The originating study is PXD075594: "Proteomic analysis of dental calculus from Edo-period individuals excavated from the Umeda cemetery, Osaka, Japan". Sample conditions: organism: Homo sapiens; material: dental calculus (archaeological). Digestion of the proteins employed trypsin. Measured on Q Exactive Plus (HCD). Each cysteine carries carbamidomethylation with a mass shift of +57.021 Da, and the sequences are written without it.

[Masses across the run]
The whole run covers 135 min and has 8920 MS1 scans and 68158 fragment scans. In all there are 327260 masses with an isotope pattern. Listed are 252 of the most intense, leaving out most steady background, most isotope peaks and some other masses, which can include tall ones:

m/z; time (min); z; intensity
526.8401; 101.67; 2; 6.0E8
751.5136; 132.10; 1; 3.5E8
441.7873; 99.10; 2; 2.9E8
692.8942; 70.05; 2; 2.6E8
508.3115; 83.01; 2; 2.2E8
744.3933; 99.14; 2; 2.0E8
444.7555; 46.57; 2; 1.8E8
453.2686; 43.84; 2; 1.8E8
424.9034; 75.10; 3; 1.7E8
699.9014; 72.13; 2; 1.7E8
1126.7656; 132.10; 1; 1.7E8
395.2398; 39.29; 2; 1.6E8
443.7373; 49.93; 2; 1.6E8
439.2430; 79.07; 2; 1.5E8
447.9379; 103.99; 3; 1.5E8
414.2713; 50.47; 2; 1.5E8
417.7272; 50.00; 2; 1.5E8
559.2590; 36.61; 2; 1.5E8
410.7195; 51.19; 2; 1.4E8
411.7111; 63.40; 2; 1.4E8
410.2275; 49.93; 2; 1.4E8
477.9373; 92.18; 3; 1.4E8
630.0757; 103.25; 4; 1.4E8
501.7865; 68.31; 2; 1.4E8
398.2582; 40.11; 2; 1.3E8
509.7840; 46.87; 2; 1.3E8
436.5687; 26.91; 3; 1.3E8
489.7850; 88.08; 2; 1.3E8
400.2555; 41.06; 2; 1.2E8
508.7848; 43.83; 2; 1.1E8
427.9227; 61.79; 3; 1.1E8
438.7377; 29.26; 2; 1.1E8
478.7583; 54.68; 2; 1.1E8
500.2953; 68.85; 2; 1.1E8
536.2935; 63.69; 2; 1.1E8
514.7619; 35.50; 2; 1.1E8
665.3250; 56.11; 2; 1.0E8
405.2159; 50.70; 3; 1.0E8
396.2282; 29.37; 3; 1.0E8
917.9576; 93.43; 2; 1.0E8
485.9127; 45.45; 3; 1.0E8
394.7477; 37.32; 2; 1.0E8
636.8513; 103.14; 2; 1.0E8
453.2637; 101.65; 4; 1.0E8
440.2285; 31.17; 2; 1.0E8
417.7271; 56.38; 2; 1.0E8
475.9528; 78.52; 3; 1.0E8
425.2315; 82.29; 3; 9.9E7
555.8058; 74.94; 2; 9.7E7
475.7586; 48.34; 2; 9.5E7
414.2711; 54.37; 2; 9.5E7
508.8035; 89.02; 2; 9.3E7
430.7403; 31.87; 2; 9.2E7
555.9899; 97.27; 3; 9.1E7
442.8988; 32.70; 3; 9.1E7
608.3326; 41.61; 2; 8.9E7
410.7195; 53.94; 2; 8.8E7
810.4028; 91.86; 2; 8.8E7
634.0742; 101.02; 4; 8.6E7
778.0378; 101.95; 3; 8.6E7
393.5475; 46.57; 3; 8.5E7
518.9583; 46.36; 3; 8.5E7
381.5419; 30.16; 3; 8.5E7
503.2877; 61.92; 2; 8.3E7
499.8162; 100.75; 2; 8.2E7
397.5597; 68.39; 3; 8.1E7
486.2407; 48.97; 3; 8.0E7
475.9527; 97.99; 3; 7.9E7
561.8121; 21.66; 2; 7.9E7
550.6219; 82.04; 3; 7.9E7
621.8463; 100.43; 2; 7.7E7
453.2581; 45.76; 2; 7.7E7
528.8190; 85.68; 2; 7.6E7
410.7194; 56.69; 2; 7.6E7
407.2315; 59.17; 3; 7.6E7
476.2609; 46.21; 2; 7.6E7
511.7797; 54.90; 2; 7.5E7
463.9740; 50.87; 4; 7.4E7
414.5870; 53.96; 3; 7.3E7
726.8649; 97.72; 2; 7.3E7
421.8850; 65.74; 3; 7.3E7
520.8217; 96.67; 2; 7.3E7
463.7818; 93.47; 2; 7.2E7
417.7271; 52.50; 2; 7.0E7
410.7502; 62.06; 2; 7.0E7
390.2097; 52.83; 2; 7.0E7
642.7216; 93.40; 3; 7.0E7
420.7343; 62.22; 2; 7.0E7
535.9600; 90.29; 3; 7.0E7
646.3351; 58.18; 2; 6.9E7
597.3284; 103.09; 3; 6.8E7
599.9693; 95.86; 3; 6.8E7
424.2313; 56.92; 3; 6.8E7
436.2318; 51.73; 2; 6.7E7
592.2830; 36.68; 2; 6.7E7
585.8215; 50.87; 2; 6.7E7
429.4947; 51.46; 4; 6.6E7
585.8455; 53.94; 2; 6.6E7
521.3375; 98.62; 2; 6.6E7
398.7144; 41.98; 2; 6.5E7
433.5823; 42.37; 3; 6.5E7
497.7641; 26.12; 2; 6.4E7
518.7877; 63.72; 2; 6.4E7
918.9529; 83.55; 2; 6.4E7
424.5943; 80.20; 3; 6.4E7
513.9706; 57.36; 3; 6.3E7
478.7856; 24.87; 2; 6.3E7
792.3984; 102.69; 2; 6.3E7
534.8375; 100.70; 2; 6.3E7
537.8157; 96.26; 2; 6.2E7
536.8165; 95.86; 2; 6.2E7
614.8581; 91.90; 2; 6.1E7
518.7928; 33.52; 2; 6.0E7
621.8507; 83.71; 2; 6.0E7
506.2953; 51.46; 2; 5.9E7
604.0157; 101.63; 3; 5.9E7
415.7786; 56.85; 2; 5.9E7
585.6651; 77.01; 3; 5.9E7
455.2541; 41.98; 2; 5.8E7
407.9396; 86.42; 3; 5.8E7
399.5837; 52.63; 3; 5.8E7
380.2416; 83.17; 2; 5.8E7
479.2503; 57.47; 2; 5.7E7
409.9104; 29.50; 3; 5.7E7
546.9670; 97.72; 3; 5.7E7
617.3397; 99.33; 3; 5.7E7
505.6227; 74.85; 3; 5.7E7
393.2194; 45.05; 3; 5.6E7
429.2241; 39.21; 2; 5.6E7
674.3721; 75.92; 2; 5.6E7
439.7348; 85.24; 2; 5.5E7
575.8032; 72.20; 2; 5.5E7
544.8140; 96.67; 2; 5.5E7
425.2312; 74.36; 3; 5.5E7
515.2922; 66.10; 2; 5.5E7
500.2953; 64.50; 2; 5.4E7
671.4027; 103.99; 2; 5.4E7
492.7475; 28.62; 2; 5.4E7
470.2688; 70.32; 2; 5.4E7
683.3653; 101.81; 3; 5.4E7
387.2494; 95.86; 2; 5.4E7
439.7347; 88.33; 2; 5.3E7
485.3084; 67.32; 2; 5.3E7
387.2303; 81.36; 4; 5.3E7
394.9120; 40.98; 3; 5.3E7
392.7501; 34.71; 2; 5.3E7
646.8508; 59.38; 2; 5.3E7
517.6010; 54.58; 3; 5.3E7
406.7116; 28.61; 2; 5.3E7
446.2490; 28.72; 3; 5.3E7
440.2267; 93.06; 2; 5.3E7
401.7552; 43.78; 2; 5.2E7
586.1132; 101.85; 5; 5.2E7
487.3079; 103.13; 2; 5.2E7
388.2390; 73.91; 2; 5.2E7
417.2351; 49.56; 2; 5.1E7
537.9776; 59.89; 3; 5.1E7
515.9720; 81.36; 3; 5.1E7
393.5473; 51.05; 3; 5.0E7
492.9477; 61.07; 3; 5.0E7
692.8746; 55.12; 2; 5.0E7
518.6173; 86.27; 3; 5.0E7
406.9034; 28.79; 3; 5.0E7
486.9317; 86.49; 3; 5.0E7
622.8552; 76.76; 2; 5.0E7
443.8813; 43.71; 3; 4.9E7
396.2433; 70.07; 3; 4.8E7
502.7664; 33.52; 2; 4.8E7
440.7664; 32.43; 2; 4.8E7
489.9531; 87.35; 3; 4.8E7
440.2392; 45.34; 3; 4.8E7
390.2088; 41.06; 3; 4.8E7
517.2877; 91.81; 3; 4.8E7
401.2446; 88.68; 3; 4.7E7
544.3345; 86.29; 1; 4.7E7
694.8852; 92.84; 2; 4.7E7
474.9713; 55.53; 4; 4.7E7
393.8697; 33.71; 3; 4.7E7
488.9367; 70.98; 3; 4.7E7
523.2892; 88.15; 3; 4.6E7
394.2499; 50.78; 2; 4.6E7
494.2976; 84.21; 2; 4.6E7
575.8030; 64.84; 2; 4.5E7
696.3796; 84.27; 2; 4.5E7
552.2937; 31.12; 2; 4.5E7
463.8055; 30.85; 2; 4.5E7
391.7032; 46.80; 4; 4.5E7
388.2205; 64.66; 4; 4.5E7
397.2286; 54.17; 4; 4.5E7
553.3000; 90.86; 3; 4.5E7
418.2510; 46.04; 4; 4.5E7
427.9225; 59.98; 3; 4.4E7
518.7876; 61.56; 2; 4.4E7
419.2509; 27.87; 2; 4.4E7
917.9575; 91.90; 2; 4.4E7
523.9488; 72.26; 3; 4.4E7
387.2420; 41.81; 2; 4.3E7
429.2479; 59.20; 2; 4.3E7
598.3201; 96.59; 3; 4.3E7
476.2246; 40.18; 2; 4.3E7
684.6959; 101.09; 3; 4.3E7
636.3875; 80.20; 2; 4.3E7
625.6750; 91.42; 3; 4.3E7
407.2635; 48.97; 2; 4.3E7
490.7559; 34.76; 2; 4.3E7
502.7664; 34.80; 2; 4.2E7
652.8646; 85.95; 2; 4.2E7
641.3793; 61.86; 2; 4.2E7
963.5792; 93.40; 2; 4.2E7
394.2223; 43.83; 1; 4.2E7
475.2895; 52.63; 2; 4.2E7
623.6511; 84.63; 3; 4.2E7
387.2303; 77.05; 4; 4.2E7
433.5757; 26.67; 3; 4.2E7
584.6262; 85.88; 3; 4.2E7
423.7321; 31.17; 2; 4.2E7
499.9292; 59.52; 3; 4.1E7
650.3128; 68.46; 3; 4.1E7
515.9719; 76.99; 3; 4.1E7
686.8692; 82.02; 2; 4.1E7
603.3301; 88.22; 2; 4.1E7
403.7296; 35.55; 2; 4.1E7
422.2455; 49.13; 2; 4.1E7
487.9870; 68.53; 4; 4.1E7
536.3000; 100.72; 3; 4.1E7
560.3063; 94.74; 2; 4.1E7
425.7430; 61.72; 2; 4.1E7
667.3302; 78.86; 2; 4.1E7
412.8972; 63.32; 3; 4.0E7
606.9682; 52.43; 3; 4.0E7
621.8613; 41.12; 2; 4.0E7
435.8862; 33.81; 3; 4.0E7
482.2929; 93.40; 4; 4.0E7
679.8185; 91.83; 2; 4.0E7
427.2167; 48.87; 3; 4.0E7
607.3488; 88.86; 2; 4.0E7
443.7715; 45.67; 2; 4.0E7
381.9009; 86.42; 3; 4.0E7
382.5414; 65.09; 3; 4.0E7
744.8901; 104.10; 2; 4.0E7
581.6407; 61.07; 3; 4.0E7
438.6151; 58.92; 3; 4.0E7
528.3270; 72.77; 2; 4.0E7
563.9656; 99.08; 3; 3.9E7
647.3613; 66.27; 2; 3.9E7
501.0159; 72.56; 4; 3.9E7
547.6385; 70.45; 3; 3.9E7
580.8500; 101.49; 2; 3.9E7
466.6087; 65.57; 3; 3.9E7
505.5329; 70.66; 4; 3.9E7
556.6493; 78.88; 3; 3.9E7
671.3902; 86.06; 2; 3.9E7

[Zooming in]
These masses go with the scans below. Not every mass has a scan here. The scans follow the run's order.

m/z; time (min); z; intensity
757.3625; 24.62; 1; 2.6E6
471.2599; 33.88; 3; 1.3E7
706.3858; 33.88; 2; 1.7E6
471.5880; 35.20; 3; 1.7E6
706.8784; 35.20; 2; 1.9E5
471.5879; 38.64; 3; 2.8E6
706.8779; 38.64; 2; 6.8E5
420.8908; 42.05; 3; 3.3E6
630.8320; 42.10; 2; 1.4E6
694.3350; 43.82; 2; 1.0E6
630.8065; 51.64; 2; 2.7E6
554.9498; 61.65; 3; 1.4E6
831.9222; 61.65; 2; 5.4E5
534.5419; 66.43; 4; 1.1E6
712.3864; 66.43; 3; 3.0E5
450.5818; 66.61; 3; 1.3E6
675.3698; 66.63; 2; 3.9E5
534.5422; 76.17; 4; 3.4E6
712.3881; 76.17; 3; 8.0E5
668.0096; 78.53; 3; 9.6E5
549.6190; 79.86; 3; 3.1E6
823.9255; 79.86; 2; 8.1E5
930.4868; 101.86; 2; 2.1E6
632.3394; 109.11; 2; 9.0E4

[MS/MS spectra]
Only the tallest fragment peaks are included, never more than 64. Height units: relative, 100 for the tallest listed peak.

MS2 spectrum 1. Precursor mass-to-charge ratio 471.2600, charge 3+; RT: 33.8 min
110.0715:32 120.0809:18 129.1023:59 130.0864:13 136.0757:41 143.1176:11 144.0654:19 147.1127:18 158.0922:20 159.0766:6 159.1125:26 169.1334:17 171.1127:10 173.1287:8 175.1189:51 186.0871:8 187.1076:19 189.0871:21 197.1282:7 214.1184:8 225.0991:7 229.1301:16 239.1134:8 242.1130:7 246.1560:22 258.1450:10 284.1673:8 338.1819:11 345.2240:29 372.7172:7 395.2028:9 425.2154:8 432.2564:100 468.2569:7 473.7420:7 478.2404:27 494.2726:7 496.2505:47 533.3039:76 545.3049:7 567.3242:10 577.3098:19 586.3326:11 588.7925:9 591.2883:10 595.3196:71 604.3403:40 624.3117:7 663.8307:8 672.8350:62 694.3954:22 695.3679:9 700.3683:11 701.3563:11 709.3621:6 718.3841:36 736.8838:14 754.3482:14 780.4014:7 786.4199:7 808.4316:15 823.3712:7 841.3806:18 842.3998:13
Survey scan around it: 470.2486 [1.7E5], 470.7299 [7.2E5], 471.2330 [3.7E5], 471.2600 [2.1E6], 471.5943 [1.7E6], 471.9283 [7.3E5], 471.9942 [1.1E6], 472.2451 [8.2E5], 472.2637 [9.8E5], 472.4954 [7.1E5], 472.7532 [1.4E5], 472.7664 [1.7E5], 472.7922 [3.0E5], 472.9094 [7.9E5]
Fragment assignments: y1 +R at 175.1189, y2 +A at 246.1560, y3 +V at 345.2240, y4 +S at 432.2564, y5 +T at 533.3039, y6 +A at 604.3403, y7 +N at 718.3841, b3 +VTH at 338.1819, b4 +S at 425.2154, b5 +A at 496.2505, b6 +V at 595.3196, b8 +VN at 808.4316, y1-NH3 at 158.0922, y2-NH3 at 229.1301, y6-H2O at 586.3326, y7-H2O at 700.3683, y7-NH3 at 701.3563, b5-H2O at 478.2404, b6-H2O at 577.3098, a2 at 173.1287, a5 at 468.2569, a6 at 567.3242, AV-CO internal at 143.1176, SA internal at 159.0766, SV-CO internal at 159.1125, AV internal at 171.1127, NA internal at 186.0871, SV internal at 187.1076, TS internal at 189.0871, VN internal at 214.1184, HS internal at 225.0991, TH internal at 239.1134, SAV internal at 258.1450, HSAV internal at 395.2028, H immonium at 110.0715
Candidate peptides:
* VTHSAVVNATSVAR	confident, 99%

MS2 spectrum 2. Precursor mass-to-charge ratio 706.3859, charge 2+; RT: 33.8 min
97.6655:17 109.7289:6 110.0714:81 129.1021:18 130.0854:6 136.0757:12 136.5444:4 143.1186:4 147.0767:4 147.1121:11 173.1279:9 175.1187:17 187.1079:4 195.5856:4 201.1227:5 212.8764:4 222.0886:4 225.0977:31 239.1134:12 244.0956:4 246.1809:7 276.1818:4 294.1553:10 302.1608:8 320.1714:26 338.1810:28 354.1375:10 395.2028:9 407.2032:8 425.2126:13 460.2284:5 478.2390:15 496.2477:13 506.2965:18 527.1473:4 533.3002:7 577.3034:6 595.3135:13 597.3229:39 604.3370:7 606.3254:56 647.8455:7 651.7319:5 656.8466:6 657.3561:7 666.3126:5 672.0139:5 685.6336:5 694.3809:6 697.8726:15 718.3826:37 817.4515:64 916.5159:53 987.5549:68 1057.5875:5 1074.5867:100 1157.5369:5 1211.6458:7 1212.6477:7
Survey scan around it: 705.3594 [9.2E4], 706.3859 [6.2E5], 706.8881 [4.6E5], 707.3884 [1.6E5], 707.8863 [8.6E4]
Same neutral mass as scan 1, in a different charge state and at about the same time. The peaks in common include scan 1's b3, b4, b5, b6, y1, y5, y6 and y7.
Fragment assignments: y1 +R at 175.1187, y5 at 533.3002, y6 +A at 604.3370, y7 +N at 718.3826, y8 +V at 817.4515, y9 +V at 916.5159, y10 +A at 987.5549, y11 +S at 1074.5867, y12 +H at 1211.6458, y12 2+ at 606.3254, y13 2+ +T at 656.8466, b2 +VT at 201.1227, b3 +H at 338.1810, b4 +S at 425.2126, b5 +A at 496.2477, b6 +V at 595.3135, b7 +V at 694.3809, y12-H2O 2+ at 597.3229, y13-H2O 2+ at 647.8455, b3-H2O at 320.1714, b4-H2O at 407.2032, b5-H2O at 478.2390, b6-H2O at 577.3034, a2 at 173.1279, p-NH3 2+ at 697.8726, SV internal at 187.1079, HS internal at 225.0977, TH internal at 239.1134, HSAV internal at 395.2028, H immonium at 110.0714, y12 M+1 at 1212.6477
Candidate peptides:
* VTHSAVVNATSVAR	confident, 99%

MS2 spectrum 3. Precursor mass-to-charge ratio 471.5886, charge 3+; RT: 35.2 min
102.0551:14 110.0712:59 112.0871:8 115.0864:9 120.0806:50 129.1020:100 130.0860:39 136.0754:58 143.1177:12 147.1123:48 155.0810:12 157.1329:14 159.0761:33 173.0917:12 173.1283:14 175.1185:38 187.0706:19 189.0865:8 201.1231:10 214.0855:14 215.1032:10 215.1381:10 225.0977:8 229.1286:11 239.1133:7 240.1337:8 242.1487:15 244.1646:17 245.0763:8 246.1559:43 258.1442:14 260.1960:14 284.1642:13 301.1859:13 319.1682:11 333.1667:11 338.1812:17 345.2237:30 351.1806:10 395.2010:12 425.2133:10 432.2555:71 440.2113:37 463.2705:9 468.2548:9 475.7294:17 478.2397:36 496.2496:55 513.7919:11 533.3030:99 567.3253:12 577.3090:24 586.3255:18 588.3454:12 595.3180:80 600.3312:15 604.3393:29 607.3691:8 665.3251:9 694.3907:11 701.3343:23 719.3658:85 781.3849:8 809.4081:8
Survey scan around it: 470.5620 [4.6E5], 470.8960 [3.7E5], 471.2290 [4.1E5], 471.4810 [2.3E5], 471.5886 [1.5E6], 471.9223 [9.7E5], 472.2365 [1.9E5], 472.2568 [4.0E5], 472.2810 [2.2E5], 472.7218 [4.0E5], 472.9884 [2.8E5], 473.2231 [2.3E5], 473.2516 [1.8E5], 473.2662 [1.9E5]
Compared with scan 1, this peptide measures about 0.99 Da heavier. Shared peaks include that scan's b5, b6, y1, y2, y3, y4, y5 and y6. Moved by the same mass: scan 1's b8 to 809.4081, y7 to 719.3658.
Fragment assignments: y1 +R at 175.1185, y2 +A at 246.1559, y3 +V at 345.2237, y4 +S at 432.2555, y5 +T at 533.3030, y6 +A at 604.3393, y7 +N[Deamidated] at 719.3658, b2 +VT at 201.1231, b3 +H at 338.1812, b4 +S at 425.2133, b5 +A at 496.2496, b6 +V at 595.3180, b7 +V at 694.3907, b8 +N[Deamidated] at 809.4081, y2-NH3 at 229.1286, y6-H2O at 586.3255, y7-H2O 2+ at 351.1806, b5-H2O at 478.2397, b6-H2O at 577.3090, a2 at 173.1283, a5 at 468.2548, a6 at 567.3253, AT-H2O internal at 155.0810, SA internal at 159.0761, AT internal at 173.0917, N[Deamidated]A internal at 187.0706, TS internal at 189.0865, VN[Deamidated] internal at 215.1032, HS internal at 225.0977, TH internal at 239.1133, SAV-H2O internal at 240.1337, SAV internal at 258.1442, HSAV internal at 395.2010, H immonium at 110.0712, R-NH3 immonium at 112.0871
Candidate peptides:
* VTHSAVVN[Deamidated]ATSVAR	confident, 99%

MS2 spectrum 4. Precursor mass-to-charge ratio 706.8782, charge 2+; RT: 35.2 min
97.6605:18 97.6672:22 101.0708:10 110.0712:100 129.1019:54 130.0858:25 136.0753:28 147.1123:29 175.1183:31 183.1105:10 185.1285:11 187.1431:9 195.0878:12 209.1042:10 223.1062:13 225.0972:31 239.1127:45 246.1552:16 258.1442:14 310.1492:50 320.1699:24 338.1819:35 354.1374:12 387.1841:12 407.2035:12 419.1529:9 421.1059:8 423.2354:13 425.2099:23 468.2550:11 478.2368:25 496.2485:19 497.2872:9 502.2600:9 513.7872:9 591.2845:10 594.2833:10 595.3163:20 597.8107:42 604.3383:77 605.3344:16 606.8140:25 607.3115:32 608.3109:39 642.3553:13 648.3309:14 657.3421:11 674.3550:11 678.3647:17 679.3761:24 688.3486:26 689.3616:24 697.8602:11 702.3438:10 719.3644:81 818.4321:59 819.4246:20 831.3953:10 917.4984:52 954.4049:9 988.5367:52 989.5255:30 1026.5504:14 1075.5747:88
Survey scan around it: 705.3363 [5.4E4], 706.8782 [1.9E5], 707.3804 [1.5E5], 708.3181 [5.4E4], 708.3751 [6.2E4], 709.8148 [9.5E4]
Same neutral mass as scan 3, at another charge and at about the same time. Shared peaks include that scan's b3, b4, b5, b6, y1, y2, y6 and y7.
Fragment assignments: y1 +R at 175.1183, y2 +A at 246.1552, y6 at 604.3383, y7 +N[Deamidated] at 719.3644, y8 +V at 818.4321, y9 +V at 917.4984, y10 +A at 988.5367, y11 +S at 1075.5747, y12 2+ +H at 606.8140, y13 2+ +T at 657.3421, b3 +VTH at 338.1819, b4 +S at 425.2099, b5 +A at 496.2485, b6 +V at 595.3163, y7-NH3 at 702.3438, y12-H2O 2+ at 597.8107, y13-H2O 2+ at 648.3309, b2-H2O at 183.1105, b3-H2O at 320.1699, b4-H2O at 407.2035, b5-H2O at 478.2368, a5 at 468.2550, HS internal at 225.0972, TH internal at 239.1127, SAV internal at 258.1442, VN[Deamidated]AT internal at 387.1841, H immonium at 110.0712, y12 2+ M+1 at 607.3115
Candidate peptides:
* VTHSAVVN[Deamidated]ATSVAR	confident, 99%

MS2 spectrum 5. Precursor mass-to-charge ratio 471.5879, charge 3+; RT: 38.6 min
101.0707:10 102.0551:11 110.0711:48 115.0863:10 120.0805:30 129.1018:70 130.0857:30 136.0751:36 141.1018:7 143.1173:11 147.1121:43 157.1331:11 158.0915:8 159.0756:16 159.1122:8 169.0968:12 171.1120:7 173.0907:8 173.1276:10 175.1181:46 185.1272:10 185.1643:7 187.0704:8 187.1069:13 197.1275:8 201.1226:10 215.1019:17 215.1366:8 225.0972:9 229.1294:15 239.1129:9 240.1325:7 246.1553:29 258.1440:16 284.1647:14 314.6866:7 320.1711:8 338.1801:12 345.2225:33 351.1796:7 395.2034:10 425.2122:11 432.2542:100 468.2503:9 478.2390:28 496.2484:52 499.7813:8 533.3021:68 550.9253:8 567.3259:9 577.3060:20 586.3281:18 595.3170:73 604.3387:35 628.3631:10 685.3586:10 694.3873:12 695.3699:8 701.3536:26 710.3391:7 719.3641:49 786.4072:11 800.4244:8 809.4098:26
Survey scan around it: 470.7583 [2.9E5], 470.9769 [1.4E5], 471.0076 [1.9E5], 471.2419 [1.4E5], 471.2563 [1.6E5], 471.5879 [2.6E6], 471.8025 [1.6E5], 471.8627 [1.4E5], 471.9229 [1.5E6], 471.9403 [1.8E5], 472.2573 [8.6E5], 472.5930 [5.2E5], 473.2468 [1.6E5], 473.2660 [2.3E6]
Same neutral mass as scan 4, at another charge, but 3 min later. Recurring here: scan 4's b3, b4, b5, b6, y1, y2, y6 and y7.
Fragment assignments: y1 +R at 175.1181, y2 +A at 246.1553, y3 +V at 345.2225, y4 +S at 432.2542, y5 +T at 533.3021, y6 +A at 604.3387, y7 +N[Deamidated] at 719.3641, b2 +VT at 201.1226, b3 +H at 338.1801, b4 +S at 425.2122, b5 +A at 496.2484, b6 +V at 595.3170, b7 +V at 694.3873, b8 +N[Deamidated] at 809.4098, y1-NH3 at 158.0915, y2-NH3 at 229.1294, y6-H2O at 586.3281, y7-H2O at 701.3536, y7-H2O 2+ at 351.1796, y8-H2O at 800.4244, b3-H2O at 320.1711, b5-H2O at 478.2390, b6-H2O at 577.3060, a2 at 173.1276, a6 at 567.3259, AV-CO internal at 143.1173, SA internal at 159.0756, SV-CO internal at 159.1122, SV-H2O internal at 169.0968, AV internal at 171.1120, AT internal at 173.0907, N[Deamidated]A internal at 187.0704, SV internal at 187.1069, VN[Deamidated] internal at 215.1019, HS internal at 225.0972, TH internal at 239.1129, SAV-H2O internal at 240.1325, SAV internal at 258.1440, HSAV internal at 395.2034, H immonium at 110.0711
Candidate peptides:
* VTHSAVVN[Deamidated]ATSVAR	confident, 99%

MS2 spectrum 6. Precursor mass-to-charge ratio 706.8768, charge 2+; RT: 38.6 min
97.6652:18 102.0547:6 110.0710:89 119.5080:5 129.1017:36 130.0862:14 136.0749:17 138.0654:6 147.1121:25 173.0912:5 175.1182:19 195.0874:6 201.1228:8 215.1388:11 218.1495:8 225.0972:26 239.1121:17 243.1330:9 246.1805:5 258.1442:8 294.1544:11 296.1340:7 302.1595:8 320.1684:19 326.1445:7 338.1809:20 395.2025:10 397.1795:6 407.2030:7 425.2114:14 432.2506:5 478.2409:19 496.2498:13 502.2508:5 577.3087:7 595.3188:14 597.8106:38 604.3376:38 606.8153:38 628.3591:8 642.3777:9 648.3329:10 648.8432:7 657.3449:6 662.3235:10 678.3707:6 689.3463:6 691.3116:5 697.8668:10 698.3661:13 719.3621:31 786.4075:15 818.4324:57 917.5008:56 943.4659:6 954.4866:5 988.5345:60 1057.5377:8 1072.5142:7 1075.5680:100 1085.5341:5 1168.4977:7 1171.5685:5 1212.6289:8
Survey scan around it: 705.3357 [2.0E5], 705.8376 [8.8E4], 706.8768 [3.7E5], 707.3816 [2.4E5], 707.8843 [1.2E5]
Same precursor as scan 4, but 3 min later. Shared peaks include that scan's y6, y7, y8, y9, y10, y11, y12 2+ and y13 2+.
Fragment assignments: y1 +R at 175.1182, y4 +SVA at 432.2506, y6 +AT at 604.3376, y7 +N[Deamidated] at 719.3621, y8 +V at 818.4324, y9 +V at 917.5008, y10 +A at 988.5345, y11 +S at 1075.5680, y12 +H at 1212.6289, y12 2+ at 606.8153, y13 2+ +T at 657.3449, b2 +VT at 201.1228, b3 +H at 338.1809, b4 +S at 425.2114, b5 +A at 496.2498, b6 +V at 595.3188, y12-H2O 2+ at 597.8106, y13-H2O 2+ at 648.3329, b3-H2O at 320.1684, b4-H2O at 407.2030, b5-H2O at 478.2409, b6-H2O at 577.3087, p-H2O 2+ at 697.8668, p-NH3 2+ at 698.3661, AT internal at 173.0912, HS internal at 225.0972, TH internal at 239.1121, SAV internal at 258.1442, HSA internal at 296.1340, THS internal at 326.1445, HSAV internal at 395.2025, THSA internal at 397.1795, H immonium at 110.0710
Candidate peptides:
* VTHSAVVN[Deamidated]ATSVAR	confident, 99%

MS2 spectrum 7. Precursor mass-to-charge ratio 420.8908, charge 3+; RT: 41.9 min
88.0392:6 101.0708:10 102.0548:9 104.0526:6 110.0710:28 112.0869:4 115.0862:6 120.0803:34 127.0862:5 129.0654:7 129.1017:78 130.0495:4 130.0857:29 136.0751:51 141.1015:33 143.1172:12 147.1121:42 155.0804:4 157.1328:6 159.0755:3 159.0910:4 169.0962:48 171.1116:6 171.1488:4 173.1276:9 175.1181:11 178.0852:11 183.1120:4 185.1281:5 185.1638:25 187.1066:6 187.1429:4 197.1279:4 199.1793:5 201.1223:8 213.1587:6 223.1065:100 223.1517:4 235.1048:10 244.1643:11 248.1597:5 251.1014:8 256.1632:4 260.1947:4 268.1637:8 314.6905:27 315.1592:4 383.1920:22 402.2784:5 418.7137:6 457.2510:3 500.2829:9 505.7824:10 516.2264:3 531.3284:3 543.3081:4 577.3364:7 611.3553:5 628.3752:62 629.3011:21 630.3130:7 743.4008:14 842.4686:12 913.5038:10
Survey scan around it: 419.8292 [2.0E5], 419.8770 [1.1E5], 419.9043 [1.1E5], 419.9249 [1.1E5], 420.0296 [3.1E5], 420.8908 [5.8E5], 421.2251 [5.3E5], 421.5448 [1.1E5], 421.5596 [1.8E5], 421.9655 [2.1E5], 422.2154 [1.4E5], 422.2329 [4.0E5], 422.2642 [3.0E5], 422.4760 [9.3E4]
Fragment assignments: y1 +K at 147.1121, y3 +RV at 402.2784, y5 +PE at 628.3752, y5 2+ at 314.6905, y6 +D at 743.4008, y7 +V at 842.4686, y8 +A at 913.5038, y9 2+ +P at 505.7824, b2 +SY at 251.1014, y1-H2O at 129.1017, y1-NH3 at 130.0857, a2 at 223.1065, PA-CO internal at 141.1015, AV-CO internal at 143.1172, PA internal at 169.0962, AV internal at 171.1116, PAV internal at 268.1637, PAVD internal at 383.1920, D immonium at 88.0392, E immonium at 102.0548, R-NH3 immonium at 112.0869, Y immonium at 136.0751
Candidate peptides:
* SYPAVDPERVK	confident, 99%

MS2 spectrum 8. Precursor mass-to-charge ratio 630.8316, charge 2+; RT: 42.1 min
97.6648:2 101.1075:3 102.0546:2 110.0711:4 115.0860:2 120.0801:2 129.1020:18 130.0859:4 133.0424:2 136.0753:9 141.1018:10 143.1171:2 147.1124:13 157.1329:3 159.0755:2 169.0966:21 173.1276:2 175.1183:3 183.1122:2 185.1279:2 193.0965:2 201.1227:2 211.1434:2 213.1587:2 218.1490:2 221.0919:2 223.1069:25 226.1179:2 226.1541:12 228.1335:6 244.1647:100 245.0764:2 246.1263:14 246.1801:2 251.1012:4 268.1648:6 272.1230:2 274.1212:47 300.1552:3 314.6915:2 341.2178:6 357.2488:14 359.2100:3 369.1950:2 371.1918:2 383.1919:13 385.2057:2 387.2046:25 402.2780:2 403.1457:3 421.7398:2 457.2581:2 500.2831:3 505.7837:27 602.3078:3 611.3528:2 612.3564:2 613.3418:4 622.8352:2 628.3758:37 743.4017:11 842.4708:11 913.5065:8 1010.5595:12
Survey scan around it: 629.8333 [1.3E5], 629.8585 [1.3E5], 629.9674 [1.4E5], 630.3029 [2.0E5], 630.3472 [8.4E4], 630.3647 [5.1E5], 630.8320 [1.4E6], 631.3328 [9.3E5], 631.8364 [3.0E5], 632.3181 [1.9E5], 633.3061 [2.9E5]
The same neutral mass as scan 7, in a different charge state and at about the same time. Recurring here: that scan's y1, y3, y5, y5 2+, y6, y7, y8 and y9 2+.
Fragment assignments: y1 +K at 147.1124, y2 +V at 246.1801, y3 +R at 402.2780, y5 +PE at 628.3758, y5 2+ at 314.6915, y6 +D at 743.4017, y7 +V at 842.4708, y7 2+ at 421.7398, y8 +A at 913.5065, y8 2+ at 457.2581, y9 +P at 1010.5595, y9 2+ at 505.7837, b2 +SY at 251.1012, y1-H2O at 129.1020, y1-NH3 at 130.0859, y5-NH3 at 611.3528, a2 at 223.1069, PAV internal at 268.1648, PAVD internal at 383.1919, K immonium at 101.1075, E immonium at 102.0546, Y immonium at 136.0753
Candidate peptides:
* SYPAVDPERVK	confident, 99%

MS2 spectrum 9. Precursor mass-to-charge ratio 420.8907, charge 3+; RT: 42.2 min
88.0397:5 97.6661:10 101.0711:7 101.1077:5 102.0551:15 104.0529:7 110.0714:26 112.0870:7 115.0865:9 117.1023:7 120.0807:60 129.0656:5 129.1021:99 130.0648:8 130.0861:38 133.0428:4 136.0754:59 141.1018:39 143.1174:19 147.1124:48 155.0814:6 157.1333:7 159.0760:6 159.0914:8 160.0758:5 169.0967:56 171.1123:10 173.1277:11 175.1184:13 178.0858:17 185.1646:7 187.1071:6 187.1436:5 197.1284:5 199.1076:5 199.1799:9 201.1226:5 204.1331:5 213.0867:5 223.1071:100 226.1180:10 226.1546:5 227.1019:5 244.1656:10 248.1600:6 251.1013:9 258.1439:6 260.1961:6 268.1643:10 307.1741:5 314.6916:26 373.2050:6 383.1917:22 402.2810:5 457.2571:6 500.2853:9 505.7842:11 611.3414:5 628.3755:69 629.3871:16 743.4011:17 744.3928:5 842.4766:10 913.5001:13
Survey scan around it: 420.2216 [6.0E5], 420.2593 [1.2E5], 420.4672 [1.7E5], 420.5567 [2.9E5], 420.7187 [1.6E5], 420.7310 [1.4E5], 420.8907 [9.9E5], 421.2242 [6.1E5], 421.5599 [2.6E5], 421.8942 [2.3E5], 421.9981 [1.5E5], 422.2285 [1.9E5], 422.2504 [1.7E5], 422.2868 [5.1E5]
Same precursor as scan 7 and at about the same time. The peaks in common include scan 7's y1, y3, y5, y5 2+, y6, y7, y8 and y9 2+.
Fragment assignments: y1 +K at 147.1124, y3 +RV at 402.2810, y5 +PE at 628.3755, y5 2+ at 314.6916, y6 +D at 743.4011, y7 +V at 842.4766, y8 +A at 913.5001, y8 2+ at 457.2571, y9 2+ +P at 505.7842, b2 +SY at 251.1013, y1-H2O at 129.1021, y1-NH3 at 130.0861, a2 at 223.1071, PAV internal at 268.1643, PAVD internal at 383.1917, D immonium at 88.0397, K immonium at 101.1077, E immonium at 102.0551, R-NH3 immonium at 112.0870, Y immonium at 136.0754
Candidate peptides:
* SYPAVDPERVK	confident, 99%

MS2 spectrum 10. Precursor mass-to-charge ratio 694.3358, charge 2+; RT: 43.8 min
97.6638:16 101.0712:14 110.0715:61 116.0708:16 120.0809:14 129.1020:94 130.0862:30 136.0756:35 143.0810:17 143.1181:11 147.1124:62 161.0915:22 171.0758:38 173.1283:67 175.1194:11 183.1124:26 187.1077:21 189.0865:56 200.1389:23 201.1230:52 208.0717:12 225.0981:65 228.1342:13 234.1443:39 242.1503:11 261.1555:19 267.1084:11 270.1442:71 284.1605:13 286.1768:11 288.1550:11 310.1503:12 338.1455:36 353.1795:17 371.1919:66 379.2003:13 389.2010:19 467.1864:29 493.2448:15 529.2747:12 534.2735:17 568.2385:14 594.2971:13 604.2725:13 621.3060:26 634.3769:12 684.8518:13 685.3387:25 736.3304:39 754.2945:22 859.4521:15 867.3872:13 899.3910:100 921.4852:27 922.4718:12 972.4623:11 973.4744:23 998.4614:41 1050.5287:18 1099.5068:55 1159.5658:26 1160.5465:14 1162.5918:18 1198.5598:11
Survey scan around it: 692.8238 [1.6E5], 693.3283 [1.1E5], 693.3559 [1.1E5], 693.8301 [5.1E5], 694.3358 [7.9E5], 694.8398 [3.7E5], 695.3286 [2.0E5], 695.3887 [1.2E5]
Fragment assignments: y1 +K at 147.1124, y2 +S at 234.1443, y6 at 634.3769, y9 +TAD at 921.4852, y10 +E at 1050.5287, y11 2+ +H at 594.2971, b3 +[Acetyl]-SAH at 338.1455, b4 +E at 467.1864, b5 +T at 568.2385, b7 +AD at 754.2945, b8 +L at 867.3872, y1-H2O at 129.1020, y1-NH3 at 130.0862, y12-NH3 2+ at 621.3060, a3 at 310.1503, TSV-H2O internal at 270.1442, TSV internal at 288.1550, H immonium at 110.0715
Candidate peptides:
* [Acetyl]-SAHETADLTSVSK	confident, 99%

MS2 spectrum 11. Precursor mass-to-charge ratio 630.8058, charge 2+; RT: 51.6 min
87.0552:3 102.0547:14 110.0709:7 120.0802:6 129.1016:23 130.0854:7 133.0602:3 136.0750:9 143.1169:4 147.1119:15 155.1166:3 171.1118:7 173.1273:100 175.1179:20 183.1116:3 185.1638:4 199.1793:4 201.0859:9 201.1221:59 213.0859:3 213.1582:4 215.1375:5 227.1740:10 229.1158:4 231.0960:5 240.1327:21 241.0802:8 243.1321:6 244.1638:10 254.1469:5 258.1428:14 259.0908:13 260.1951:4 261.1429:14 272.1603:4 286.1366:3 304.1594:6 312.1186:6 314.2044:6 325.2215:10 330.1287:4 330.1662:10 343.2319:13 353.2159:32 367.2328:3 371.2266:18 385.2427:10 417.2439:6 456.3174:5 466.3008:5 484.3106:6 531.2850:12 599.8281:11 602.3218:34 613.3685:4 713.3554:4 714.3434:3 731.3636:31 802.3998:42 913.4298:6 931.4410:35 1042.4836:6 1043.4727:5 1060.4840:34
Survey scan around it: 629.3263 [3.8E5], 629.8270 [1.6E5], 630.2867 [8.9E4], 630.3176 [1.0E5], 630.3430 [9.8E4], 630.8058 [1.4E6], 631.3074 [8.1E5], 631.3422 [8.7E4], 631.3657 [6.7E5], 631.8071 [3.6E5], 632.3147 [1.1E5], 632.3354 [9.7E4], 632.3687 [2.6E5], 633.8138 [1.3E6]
Fragment assignments: y1 +R at 175.1179, y2 +Q[Deamidated] at 304.1594, y3 +L at 417.2439, y4 +N at 531.2850, y5 +A at 602.3218, y6 +E at 731.3636, y7 +A at 802.3998, y8 +E at 931.4410, y9 +E at 1060.4840, b2 +SL at 201.1221, b3 +E at 330.1662, y6-H2O at 713.3554, y6-NH3 at 714.3434, y8-H2O at 913.4298, b2-H2O at 183.1116, a2 at 173.1273, EA internal at 201.0859, LE-CO internal at 215.1375, EE-CO internal at 231.0960, EE-H2O internal at 241.0802, LE internal at 243.1321, EE internal at 259.0908, EEA-H2O internal at 312.1186, EEA internal at 330.1287, N immonium at 87.0552, E immonium at 102.0547
Candidate peptides:
* SLEEAEANLQ[Deamidated]R	confident, 99%

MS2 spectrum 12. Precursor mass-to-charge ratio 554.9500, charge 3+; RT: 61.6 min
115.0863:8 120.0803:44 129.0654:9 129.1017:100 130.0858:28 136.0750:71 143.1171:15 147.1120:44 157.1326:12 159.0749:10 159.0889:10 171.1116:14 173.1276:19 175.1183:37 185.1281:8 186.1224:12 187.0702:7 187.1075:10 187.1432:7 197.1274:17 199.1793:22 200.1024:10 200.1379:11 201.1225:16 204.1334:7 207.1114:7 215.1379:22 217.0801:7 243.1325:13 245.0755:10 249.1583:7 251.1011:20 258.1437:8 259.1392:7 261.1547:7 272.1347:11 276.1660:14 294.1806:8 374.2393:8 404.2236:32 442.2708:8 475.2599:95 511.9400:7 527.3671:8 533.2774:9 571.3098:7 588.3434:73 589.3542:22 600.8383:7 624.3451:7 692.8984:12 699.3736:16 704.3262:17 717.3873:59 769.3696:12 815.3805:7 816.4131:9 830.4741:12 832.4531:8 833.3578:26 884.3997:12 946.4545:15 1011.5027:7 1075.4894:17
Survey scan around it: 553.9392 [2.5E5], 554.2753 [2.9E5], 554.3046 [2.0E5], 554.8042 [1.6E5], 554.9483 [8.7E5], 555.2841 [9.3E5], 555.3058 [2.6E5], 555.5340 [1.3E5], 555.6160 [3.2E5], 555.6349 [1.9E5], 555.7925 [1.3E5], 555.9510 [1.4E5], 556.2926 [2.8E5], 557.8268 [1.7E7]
Fragment assignments: y1 +R at 175.1183, y2 +T at 276.1660, y3 +Q at 404.2236, y4 +A at 475.2599, y5 +I at 588.3434, y6 +E at 717.3873, y7 +L at 830.4741, b2 +AK at 200.1379, b6 at 704.3262, b8 +EL at 946.4545, b9 +E at 1075.4894, y2-NH3 at 259.1392, y6-H2O at 699.3736, b7-CH4SO at 769.3696
Candidate peptides:
* AKEIM[Oxidation]DELEIAQTR	confident, 98%

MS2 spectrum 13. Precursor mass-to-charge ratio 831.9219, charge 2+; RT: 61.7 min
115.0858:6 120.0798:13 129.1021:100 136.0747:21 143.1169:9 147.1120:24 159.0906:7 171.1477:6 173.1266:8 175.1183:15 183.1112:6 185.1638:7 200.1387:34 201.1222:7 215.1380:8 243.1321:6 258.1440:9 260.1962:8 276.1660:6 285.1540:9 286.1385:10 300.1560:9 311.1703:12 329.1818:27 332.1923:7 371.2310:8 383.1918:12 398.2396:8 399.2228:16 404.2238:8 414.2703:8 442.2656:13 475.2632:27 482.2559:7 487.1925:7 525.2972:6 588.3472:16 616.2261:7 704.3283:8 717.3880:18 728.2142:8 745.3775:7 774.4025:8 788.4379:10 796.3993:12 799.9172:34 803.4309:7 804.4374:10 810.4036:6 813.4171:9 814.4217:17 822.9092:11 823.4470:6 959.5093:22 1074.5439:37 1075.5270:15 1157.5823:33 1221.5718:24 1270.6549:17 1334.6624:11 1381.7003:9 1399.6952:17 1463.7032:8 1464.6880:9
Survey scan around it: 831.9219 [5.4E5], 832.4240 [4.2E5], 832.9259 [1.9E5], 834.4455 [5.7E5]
The same neutral mass as scan 12, in a different charge state and at about the same time. Shared peaks include scan 12's b2, b6, y1, y2, y3, y4, y5 and y6.
Fragment assignments: y1 +R at 175.1183, y2 +T at 276.1660, y3 +Q at 404.2238, y4 +A at 475.2632, y5 +I at 588.3472, y6 +E at 717.3880, y8 +EL at 959.5093, y9 +D at 1074.5439, y10 +M[Oxidation] at 1221.5718, y11 +I at 1334.6624, y12 +E at 1463.7032, y13 2+ +K at 796.3993, b2 +AK at 200.1387, b3 +E at 329.1818, b4 +I at 442.2656, b6 +M[Oxidation]D at 704.3283, y10-CH4SO at 1157.5823, y11-CH4SO at 1270.6549, b2-NH3 at 183.1112, b3-H2O at 311.1703, a4 at 414.2703, p-CH4SO 2+ at 799.9172, p-H2O 2+ at 822.9092, KEI internal at 371.2310
Candidate peptides:
* AKEIM[Oxidation]DELEIAQTR	confident, 99%

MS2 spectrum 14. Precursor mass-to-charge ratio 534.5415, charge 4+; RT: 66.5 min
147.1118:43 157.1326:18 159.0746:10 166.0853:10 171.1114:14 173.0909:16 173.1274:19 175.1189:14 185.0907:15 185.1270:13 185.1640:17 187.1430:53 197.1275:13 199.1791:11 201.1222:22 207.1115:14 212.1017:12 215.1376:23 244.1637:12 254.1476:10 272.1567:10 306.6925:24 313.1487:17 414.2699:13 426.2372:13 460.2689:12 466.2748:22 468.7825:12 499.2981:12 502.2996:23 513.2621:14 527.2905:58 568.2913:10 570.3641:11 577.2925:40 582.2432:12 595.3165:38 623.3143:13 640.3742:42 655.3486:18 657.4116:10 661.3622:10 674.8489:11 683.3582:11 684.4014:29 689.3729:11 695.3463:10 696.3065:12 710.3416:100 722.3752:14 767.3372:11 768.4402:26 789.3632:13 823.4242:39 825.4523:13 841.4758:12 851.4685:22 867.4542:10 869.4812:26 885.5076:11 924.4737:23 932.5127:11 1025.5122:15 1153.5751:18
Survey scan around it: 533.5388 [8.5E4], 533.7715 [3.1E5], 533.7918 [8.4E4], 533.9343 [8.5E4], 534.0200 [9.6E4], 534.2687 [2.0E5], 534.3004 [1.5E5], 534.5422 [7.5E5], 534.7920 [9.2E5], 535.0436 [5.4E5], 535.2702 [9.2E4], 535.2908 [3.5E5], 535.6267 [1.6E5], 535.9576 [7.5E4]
Fragment assignments: y1 +K at 147.1118, y3 +YR at 466.2748, y4 +E at 595.3165, y5 +D at 710.3416, y6 +L at 823.4242, y7 +T at 924.4737, y8 +T at 1025.5122, y8 2+ at 513.2621, y10 +GA at 1153.5751, y10 2+ at 577.2925, b2 +LA at 185.1270, b5 +RGE at 527.2905, b6 +L at 640.3742, b8 +QT at 869.4812, y10-H2O 2+ at 568.2913, b8-H2O at 851.4685, b8-H2O 2+ at 426.2372, a2 at 157.1326, a5 at 499.2981, IG internal at 171.1114, AT internal at 173.0909, TI-CO internal at 187.1430, TI-H2O internal at 197.1275, TI internal at 215.1376, TIG-H2O internal at 254.1476, TIG internal at 272.1567
Candidate peptides:
* LARGELQTIGATTLDEYRK	confident, 99%

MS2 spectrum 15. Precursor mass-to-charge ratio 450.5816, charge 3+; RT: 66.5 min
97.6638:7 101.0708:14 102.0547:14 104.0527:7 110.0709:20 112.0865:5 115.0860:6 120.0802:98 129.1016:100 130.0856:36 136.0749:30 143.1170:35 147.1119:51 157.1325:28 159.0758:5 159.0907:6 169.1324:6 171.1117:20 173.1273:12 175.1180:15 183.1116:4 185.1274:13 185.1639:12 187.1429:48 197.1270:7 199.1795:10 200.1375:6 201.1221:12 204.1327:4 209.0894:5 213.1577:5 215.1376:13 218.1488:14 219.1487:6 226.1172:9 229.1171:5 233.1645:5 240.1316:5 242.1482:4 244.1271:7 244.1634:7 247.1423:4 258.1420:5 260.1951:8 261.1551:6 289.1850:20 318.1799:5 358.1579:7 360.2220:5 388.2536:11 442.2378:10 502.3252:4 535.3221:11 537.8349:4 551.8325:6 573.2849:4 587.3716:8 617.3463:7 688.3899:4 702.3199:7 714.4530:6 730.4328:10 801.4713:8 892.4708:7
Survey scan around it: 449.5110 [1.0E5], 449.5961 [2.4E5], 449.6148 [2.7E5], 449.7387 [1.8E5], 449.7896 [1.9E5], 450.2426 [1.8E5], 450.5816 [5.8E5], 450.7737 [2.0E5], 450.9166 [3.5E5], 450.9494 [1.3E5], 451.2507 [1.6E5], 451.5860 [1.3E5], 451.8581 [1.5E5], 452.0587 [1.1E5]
Fragment assignments: y1 +K at 147.1119, y2 +A at 218.1488, y3 +A at 289.1850, y4 +V at 388.2536, y5 +F at 535.3221, y8 +DEL at 892.4708, b2 +TL at 215.1376, b5 +DKD at 573.2849, b6 +E at 702.3199, y1-H2O at 129.1016, y1-NH3 at 130.0856, y2-H2O at 200.1375, y2-NH3 at 201.1221, b2-H2O at 197.1270, a2 at 187.1429, VAA internal at 242.1482, FVA internal at 318.1799, DEL internal at 358.1579, E immonium at 102.0547, F immonium at 120.0802
Candidate peptides:
* TLDKDELFVAAK	confident, 99%

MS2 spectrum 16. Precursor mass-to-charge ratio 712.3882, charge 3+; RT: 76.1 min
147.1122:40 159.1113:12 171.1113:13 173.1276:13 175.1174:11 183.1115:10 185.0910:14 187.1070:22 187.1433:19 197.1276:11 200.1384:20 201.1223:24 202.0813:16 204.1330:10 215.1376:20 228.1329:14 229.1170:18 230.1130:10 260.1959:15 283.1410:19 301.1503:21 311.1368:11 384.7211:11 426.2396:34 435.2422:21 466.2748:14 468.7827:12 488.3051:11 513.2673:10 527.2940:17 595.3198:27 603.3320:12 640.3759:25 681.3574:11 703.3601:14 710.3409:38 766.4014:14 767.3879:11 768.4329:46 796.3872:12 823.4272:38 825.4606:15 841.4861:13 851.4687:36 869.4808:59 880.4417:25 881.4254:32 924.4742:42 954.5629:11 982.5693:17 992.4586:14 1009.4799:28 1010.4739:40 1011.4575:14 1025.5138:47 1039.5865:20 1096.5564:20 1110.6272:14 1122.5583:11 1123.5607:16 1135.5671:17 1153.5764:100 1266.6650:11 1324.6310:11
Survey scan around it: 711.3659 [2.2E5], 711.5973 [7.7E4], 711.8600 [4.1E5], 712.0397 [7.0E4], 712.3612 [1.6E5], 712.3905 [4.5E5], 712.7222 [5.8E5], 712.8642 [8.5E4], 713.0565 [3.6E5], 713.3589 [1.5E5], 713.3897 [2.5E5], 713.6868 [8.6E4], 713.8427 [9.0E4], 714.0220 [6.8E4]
Same neutral mass as scan 14, in a different charge state, but 10 min later. The peaks in common include scan 14's y3, y4, y5, y6, y7, y8, y8 2+ and y10.
Fragment assignments: y1 +K at 147.1122, y3 +YR at 466.2748, y4 +E at 595.3198, y5 +D at 710.3409, y6 +L at 823.4272, y7 +T at 924.4742, y8 +T at 1025.5138, y8 2+ at 513.2673, y9 +A at 1096.5564, y10 +G at 1153.5764, y11 +I at 1266.6650, b5 at 527.2940, b6 +L at 640.3759, b7 +Q at 768.4329, b7 2+ at 384.7211, b8 +T at 869.4808, b8 2+ at 435.2422, b9 +I at 982.5693, b10 +G at 1039.5865, b11 +A at 1110.6272, y10-H2O at 1135.5671, b8-H2O at 851.4687, b8-H2O 2+ at 426.2396, a8 at 841.4861, a9 at 954.5629, IG internal at 171.1113, TI-CO internal at 187.1433, TI-H2O internal at 197.1276, LD-CO internal at 201.1223, TI internal at 215.1376, LD internal at 229.1170, QT internal at 230.1130
Candidate peptides:
* LARGELQTIGATTLDEYRK	confident, 99%
Likely co-fragmented peptide: VSNLENYDEVLK, charge 2, m/z 711.86; its peaks: b2 at 187.1070, y2 at 260.1959, b3 at 301.1503, y4 at 488.3051, y5 at 603.3320, y7 at 880.4417, y8 at 1009.4799, y9 at 1122.5583

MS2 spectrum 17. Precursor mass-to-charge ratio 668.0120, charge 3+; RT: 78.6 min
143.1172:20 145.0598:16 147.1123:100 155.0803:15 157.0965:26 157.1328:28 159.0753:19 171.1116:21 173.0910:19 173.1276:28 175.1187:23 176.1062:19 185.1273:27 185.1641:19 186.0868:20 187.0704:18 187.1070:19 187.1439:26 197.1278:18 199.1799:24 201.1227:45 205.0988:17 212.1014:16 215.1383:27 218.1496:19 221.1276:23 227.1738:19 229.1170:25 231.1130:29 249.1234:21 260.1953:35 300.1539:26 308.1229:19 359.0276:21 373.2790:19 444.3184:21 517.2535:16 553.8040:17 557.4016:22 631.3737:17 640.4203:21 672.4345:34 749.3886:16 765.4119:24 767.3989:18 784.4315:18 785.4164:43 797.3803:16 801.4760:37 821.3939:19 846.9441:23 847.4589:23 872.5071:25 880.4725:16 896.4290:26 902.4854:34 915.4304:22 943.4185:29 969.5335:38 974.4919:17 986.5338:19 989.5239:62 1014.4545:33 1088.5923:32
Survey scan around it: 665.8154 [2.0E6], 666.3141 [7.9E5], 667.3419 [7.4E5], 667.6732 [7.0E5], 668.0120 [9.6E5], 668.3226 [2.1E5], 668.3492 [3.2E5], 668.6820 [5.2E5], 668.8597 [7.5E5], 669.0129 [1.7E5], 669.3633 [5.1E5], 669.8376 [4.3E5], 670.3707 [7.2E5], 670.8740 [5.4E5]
Fragment assignments: y1 +K at 147.1123, y2 +I at 260.1953, y3 +L at 373.2790, y3 2+ at 187.1439, y4 +A at 444.3184, y5 +L at 557.4016, y6 +D at 672.4345, y7 +E at 801.4760, y8 +A at 872.5071, y9 +N at 986.5338, y15 2+ at 765.4119, y16 2+ +Y at 846.9441, b2 +SG at 145.0598, b3 +Y at 308.1229, b9 at 943.4185, b10 +A at 1014.4545, y7-NH3 at 784.4315, y9-NH3 at 969.5335, a9 at 915.4304, DLA internal at 300.1539
Candidate peptides:
* SGYYSRASAANAEDLALIK picked at isotope +2	confident, 99%

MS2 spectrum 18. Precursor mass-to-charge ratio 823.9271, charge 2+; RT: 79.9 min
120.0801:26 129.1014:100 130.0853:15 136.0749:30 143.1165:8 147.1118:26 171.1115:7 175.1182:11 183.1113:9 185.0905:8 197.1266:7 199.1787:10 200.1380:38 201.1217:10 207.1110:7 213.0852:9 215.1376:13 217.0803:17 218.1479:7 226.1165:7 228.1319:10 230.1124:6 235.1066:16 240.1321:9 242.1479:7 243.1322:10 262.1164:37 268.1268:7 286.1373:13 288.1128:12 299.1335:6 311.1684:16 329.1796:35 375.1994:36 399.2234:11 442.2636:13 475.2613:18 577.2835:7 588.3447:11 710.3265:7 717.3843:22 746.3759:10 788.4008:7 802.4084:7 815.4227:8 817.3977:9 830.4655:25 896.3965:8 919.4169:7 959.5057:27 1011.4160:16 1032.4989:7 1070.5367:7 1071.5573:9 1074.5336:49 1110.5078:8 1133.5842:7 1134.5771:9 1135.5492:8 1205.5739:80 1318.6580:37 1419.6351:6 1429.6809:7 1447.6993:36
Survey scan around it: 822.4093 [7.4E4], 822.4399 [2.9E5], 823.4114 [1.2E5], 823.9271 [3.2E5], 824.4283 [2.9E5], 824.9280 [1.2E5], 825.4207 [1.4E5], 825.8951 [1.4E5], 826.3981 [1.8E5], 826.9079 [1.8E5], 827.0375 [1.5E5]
Against scan 12, the neutral mass is about 15.99 Da lighter. Recurring here: that scan's b2, y1, y4, y5, y6 and y7.
Fragment assignments: y1 +R at 175.1182, y4 +AQT at 475.2613, y5 +I at 588.3447, y6 +E at 717.3843, y7 +L at 830.4655, y8 +E at 959.5057, y9 +D at 1074.5336, y10 +M at 1205.5739, y11 +I at 1318.6580, y12 +E at 1447.6993, y13 2+ +K at 788.4008, b2 +AK at 200.1380, b3 +E at 329.1796, b4 +I at 442.2636, y12-H2O at 1429.6809, b2-NH3 at 183.1113, b3-H2O at 311.1684, EI-CO internal at 215.1376, QT internal at 230.1124, EI internal at 243.1322
Candidate peptides:
* AKEIMDELEIAQTR	confident, 99%

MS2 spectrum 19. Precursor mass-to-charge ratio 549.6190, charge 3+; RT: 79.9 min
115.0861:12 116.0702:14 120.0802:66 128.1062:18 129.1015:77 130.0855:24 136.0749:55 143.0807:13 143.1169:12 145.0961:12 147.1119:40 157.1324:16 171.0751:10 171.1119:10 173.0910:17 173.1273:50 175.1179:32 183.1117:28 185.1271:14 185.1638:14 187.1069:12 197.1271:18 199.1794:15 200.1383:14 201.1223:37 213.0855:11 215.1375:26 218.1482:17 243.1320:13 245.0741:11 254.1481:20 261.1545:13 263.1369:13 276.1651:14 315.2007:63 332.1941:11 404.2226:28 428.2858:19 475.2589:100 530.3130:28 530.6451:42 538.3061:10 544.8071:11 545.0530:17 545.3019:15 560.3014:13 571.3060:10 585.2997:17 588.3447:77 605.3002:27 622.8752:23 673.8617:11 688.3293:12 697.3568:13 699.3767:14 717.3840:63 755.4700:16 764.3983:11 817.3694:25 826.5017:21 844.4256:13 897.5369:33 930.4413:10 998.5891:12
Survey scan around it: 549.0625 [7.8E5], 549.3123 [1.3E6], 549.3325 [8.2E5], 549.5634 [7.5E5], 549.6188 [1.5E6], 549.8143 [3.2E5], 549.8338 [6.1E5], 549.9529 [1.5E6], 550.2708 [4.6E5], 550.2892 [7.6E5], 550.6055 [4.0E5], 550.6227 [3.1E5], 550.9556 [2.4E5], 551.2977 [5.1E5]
Same neutral mass as scan 18, in a different charge state and at about the same time. Shared peaks include scan 18's b2, y1, y4, y5 and y6.
Fragment assignments: y1 +R at 175.1179, y2 +T at 276.1651, y3 +Q at 404.2226, y4 +A at 475.2589, y5 +I at 588.3447, y6 +E at 717.3840, b2 +AK at 200.1383, b6 at 688.3293, b7 +E at 817.3694, y6-H2O at 699.3767, b2-NH3 at 183.1117
Candidate peptides:
* AKEIMDELEIAQTR	confident, 99%

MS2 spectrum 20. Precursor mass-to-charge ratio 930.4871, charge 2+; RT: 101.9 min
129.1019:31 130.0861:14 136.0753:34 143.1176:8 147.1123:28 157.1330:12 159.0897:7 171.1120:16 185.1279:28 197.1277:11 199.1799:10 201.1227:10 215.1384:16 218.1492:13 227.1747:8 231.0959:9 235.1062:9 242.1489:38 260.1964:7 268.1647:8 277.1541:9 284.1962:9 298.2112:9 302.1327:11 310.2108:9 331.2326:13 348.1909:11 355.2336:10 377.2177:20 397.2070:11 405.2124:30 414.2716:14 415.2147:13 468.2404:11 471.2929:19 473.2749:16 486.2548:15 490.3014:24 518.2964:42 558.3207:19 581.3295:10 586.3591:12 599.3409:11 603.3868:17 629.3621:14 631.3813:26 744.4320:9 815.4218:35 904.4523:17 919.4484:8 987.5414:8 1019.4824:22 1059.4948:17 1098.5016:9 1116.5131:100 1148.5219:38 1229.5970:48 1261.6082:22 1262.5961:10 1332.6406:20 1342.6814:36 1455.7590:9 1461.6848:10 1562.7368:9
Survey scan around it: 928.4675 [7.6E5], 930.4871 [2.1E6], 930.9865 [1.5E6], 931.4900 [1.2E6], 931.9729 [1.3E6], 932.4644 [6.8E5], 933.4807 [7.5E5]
Fragment assignments: y1 +K at 147.1123, y2 +A at 218.1492, y4 +PV at 414.2716, y5 +G at 471.2929, y6 +S at 558.3207, y7 +A at 629.3621, y9 +GE at 815.4218, y11 +ED at 1059.4948, y12 +G at 1116.5131, y13 +I at 1229.5970, y14 +L at 1342.6814, y15 +I at 1455.7590, b2 +GL at 171.1120, b3 +A at 242.1489, b4 +Y at 405.2124, b5 +I at 518.2964, b6 +L at 631.3813, y1-H2O at 129.1019, y1-NH3 at 130.0861, y2-NH3 at 201.1227, y12-H2O at 1098.5016, a2 at 143.1176, a4 at 377.2177, a5 at 490.3014, a6 at 603.3868, LA-CO internal at 157.1330, LA internal at 185.1279, PV internal at 197.1277, IL-CO internal at 199.1799, IL internal at 227.1747, AY internal at 235.1062, PVA internal at 268.1647, YI internal at 277.1541, LIG internal at 284.1962, LAY internal at 348.1909, Y immonium at 136.0753
Candidate peptides:
* GLAYILIGEDGEASGPVAK	confident, 99%

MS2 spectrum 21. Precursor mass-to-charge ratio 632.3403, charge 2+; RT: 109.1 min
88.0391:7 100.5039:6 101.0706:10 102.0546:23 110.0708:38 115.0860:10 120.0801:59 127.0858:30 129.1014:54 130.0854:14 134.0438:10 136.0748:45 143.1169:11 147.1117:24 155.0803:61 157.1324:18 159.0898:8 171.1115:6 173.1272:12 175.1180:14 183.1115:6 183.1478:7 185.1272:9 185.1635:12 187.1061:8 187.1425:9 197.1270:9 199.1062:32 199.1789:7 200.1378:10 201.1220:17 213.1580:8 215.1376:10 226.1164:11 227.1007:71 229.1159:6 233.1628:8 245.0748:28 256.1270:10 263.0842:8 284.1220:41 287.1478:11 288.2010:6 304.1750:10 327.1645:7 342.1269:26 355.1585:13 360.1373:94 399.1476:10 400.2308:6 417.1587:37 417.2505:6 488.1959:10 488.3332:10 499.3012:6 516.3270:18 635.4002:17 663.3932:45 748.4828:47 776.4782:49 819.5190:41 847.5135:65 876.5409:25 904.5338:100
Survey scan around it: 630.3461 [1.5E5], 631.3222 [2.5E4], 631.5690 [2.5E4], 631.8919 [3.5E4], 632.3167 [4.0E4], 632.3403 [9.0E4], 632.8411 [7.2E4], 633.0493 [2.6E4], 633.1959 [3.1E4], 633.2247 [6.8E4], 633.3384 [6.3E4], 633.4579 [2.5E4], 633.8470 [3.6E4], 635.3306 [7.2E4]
Fragment assignments: y1 +N[Deamidated] at 134.0438, y2 +E at 263.0842, y3 +P at 360.1373, y4 +G at 417.1587, y5 +A at 488.1959, b2 +FR at 304.1750, b4 +LV at 516.3270, b5 +F at 663.3932, b6 +I at 776.4782, b7 +A at 847.5135, b8 +G at 904.5338, y2-H2O at 245.0748, y3-H2O at 342.1269, y4-H2O at 399.1476, b2-NH3 at 287.1478, b3-NH3 at 400.2308, b4-NH3 at 499.3012, a4 at 488.3332, a5 at 635.4002, a6 at 748.4828, a7 at 819.5190, a8 at 876.5409, GP-CO internal at 127.0858, GP internal at 155.0803, IA-CO internal at 157.1324, IA internal at 185.1272, LV-CO internal at 185.1635, PE-CO internal at 199.1062, LV internal at 213.1580, AGP internal at 226.1164, PE internal at 227.1007, GPE internal at 284.1220, AGPE internal at 355.1585, E immonium at 102.0546, F immonium at 120.0801
Candidate peptides:
* FRLVFIAGPEN[Deamidated]	confident, 99%

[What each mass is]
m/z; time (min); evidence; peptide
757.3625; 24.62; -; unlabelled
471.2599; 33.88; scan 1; VTHSAVVNATSVAR
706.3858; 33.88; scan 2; VTHSAVVNATSVAR
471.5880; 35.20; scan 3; VTHSAVVN[Deamidated]ATSVAR
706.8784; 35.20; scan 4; VTHSAVVN[Deamidated]ATSVAR
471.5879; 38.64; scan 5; VTHSAVVN[Deamidated]ATSVAR
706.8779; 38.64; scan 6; VTHSAVVN[Deamidated]ATSVAR
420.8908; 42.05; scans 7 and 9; SYPAVDPERVK
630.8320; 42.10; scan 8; SYPAVDPERVK
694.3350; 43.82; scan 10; [Acetyl]-SAHETADLTSVSK
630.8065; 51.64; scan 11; SLEEAEANLQ[Deamidated]R
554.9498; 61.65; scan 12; AKEIM[Oxidation]DELEIAQTR
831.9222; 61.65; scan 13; AKEIM[Oxidation]DELEIAQTR
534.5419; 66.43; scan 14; LARGELQTIGATTLDEYRK
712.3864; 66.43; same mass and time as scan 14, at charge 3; LARGELQTIGATTLDEYRK
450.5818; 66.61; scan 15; TLDKDELFVAAK
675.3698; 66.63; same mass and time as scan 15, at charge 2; TLDKDELFVAAK
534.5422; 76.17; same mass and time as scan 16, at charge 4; LARGELQTIGATTLDEYRK
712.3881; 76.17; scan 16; LARGELQTIGATTLDEYRK
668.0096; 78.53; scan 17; SGYYSRASAANAEDLALIK picked at isotope +2
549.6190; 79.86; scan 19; AKEIMDELEIAQTR
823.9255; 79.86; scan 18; AKEIMDELEIAQTR
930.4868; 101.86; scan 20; GLAYILIGEDGEASGPVAK
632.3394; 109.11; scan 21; FRLVFIAGPEN[Deamidated]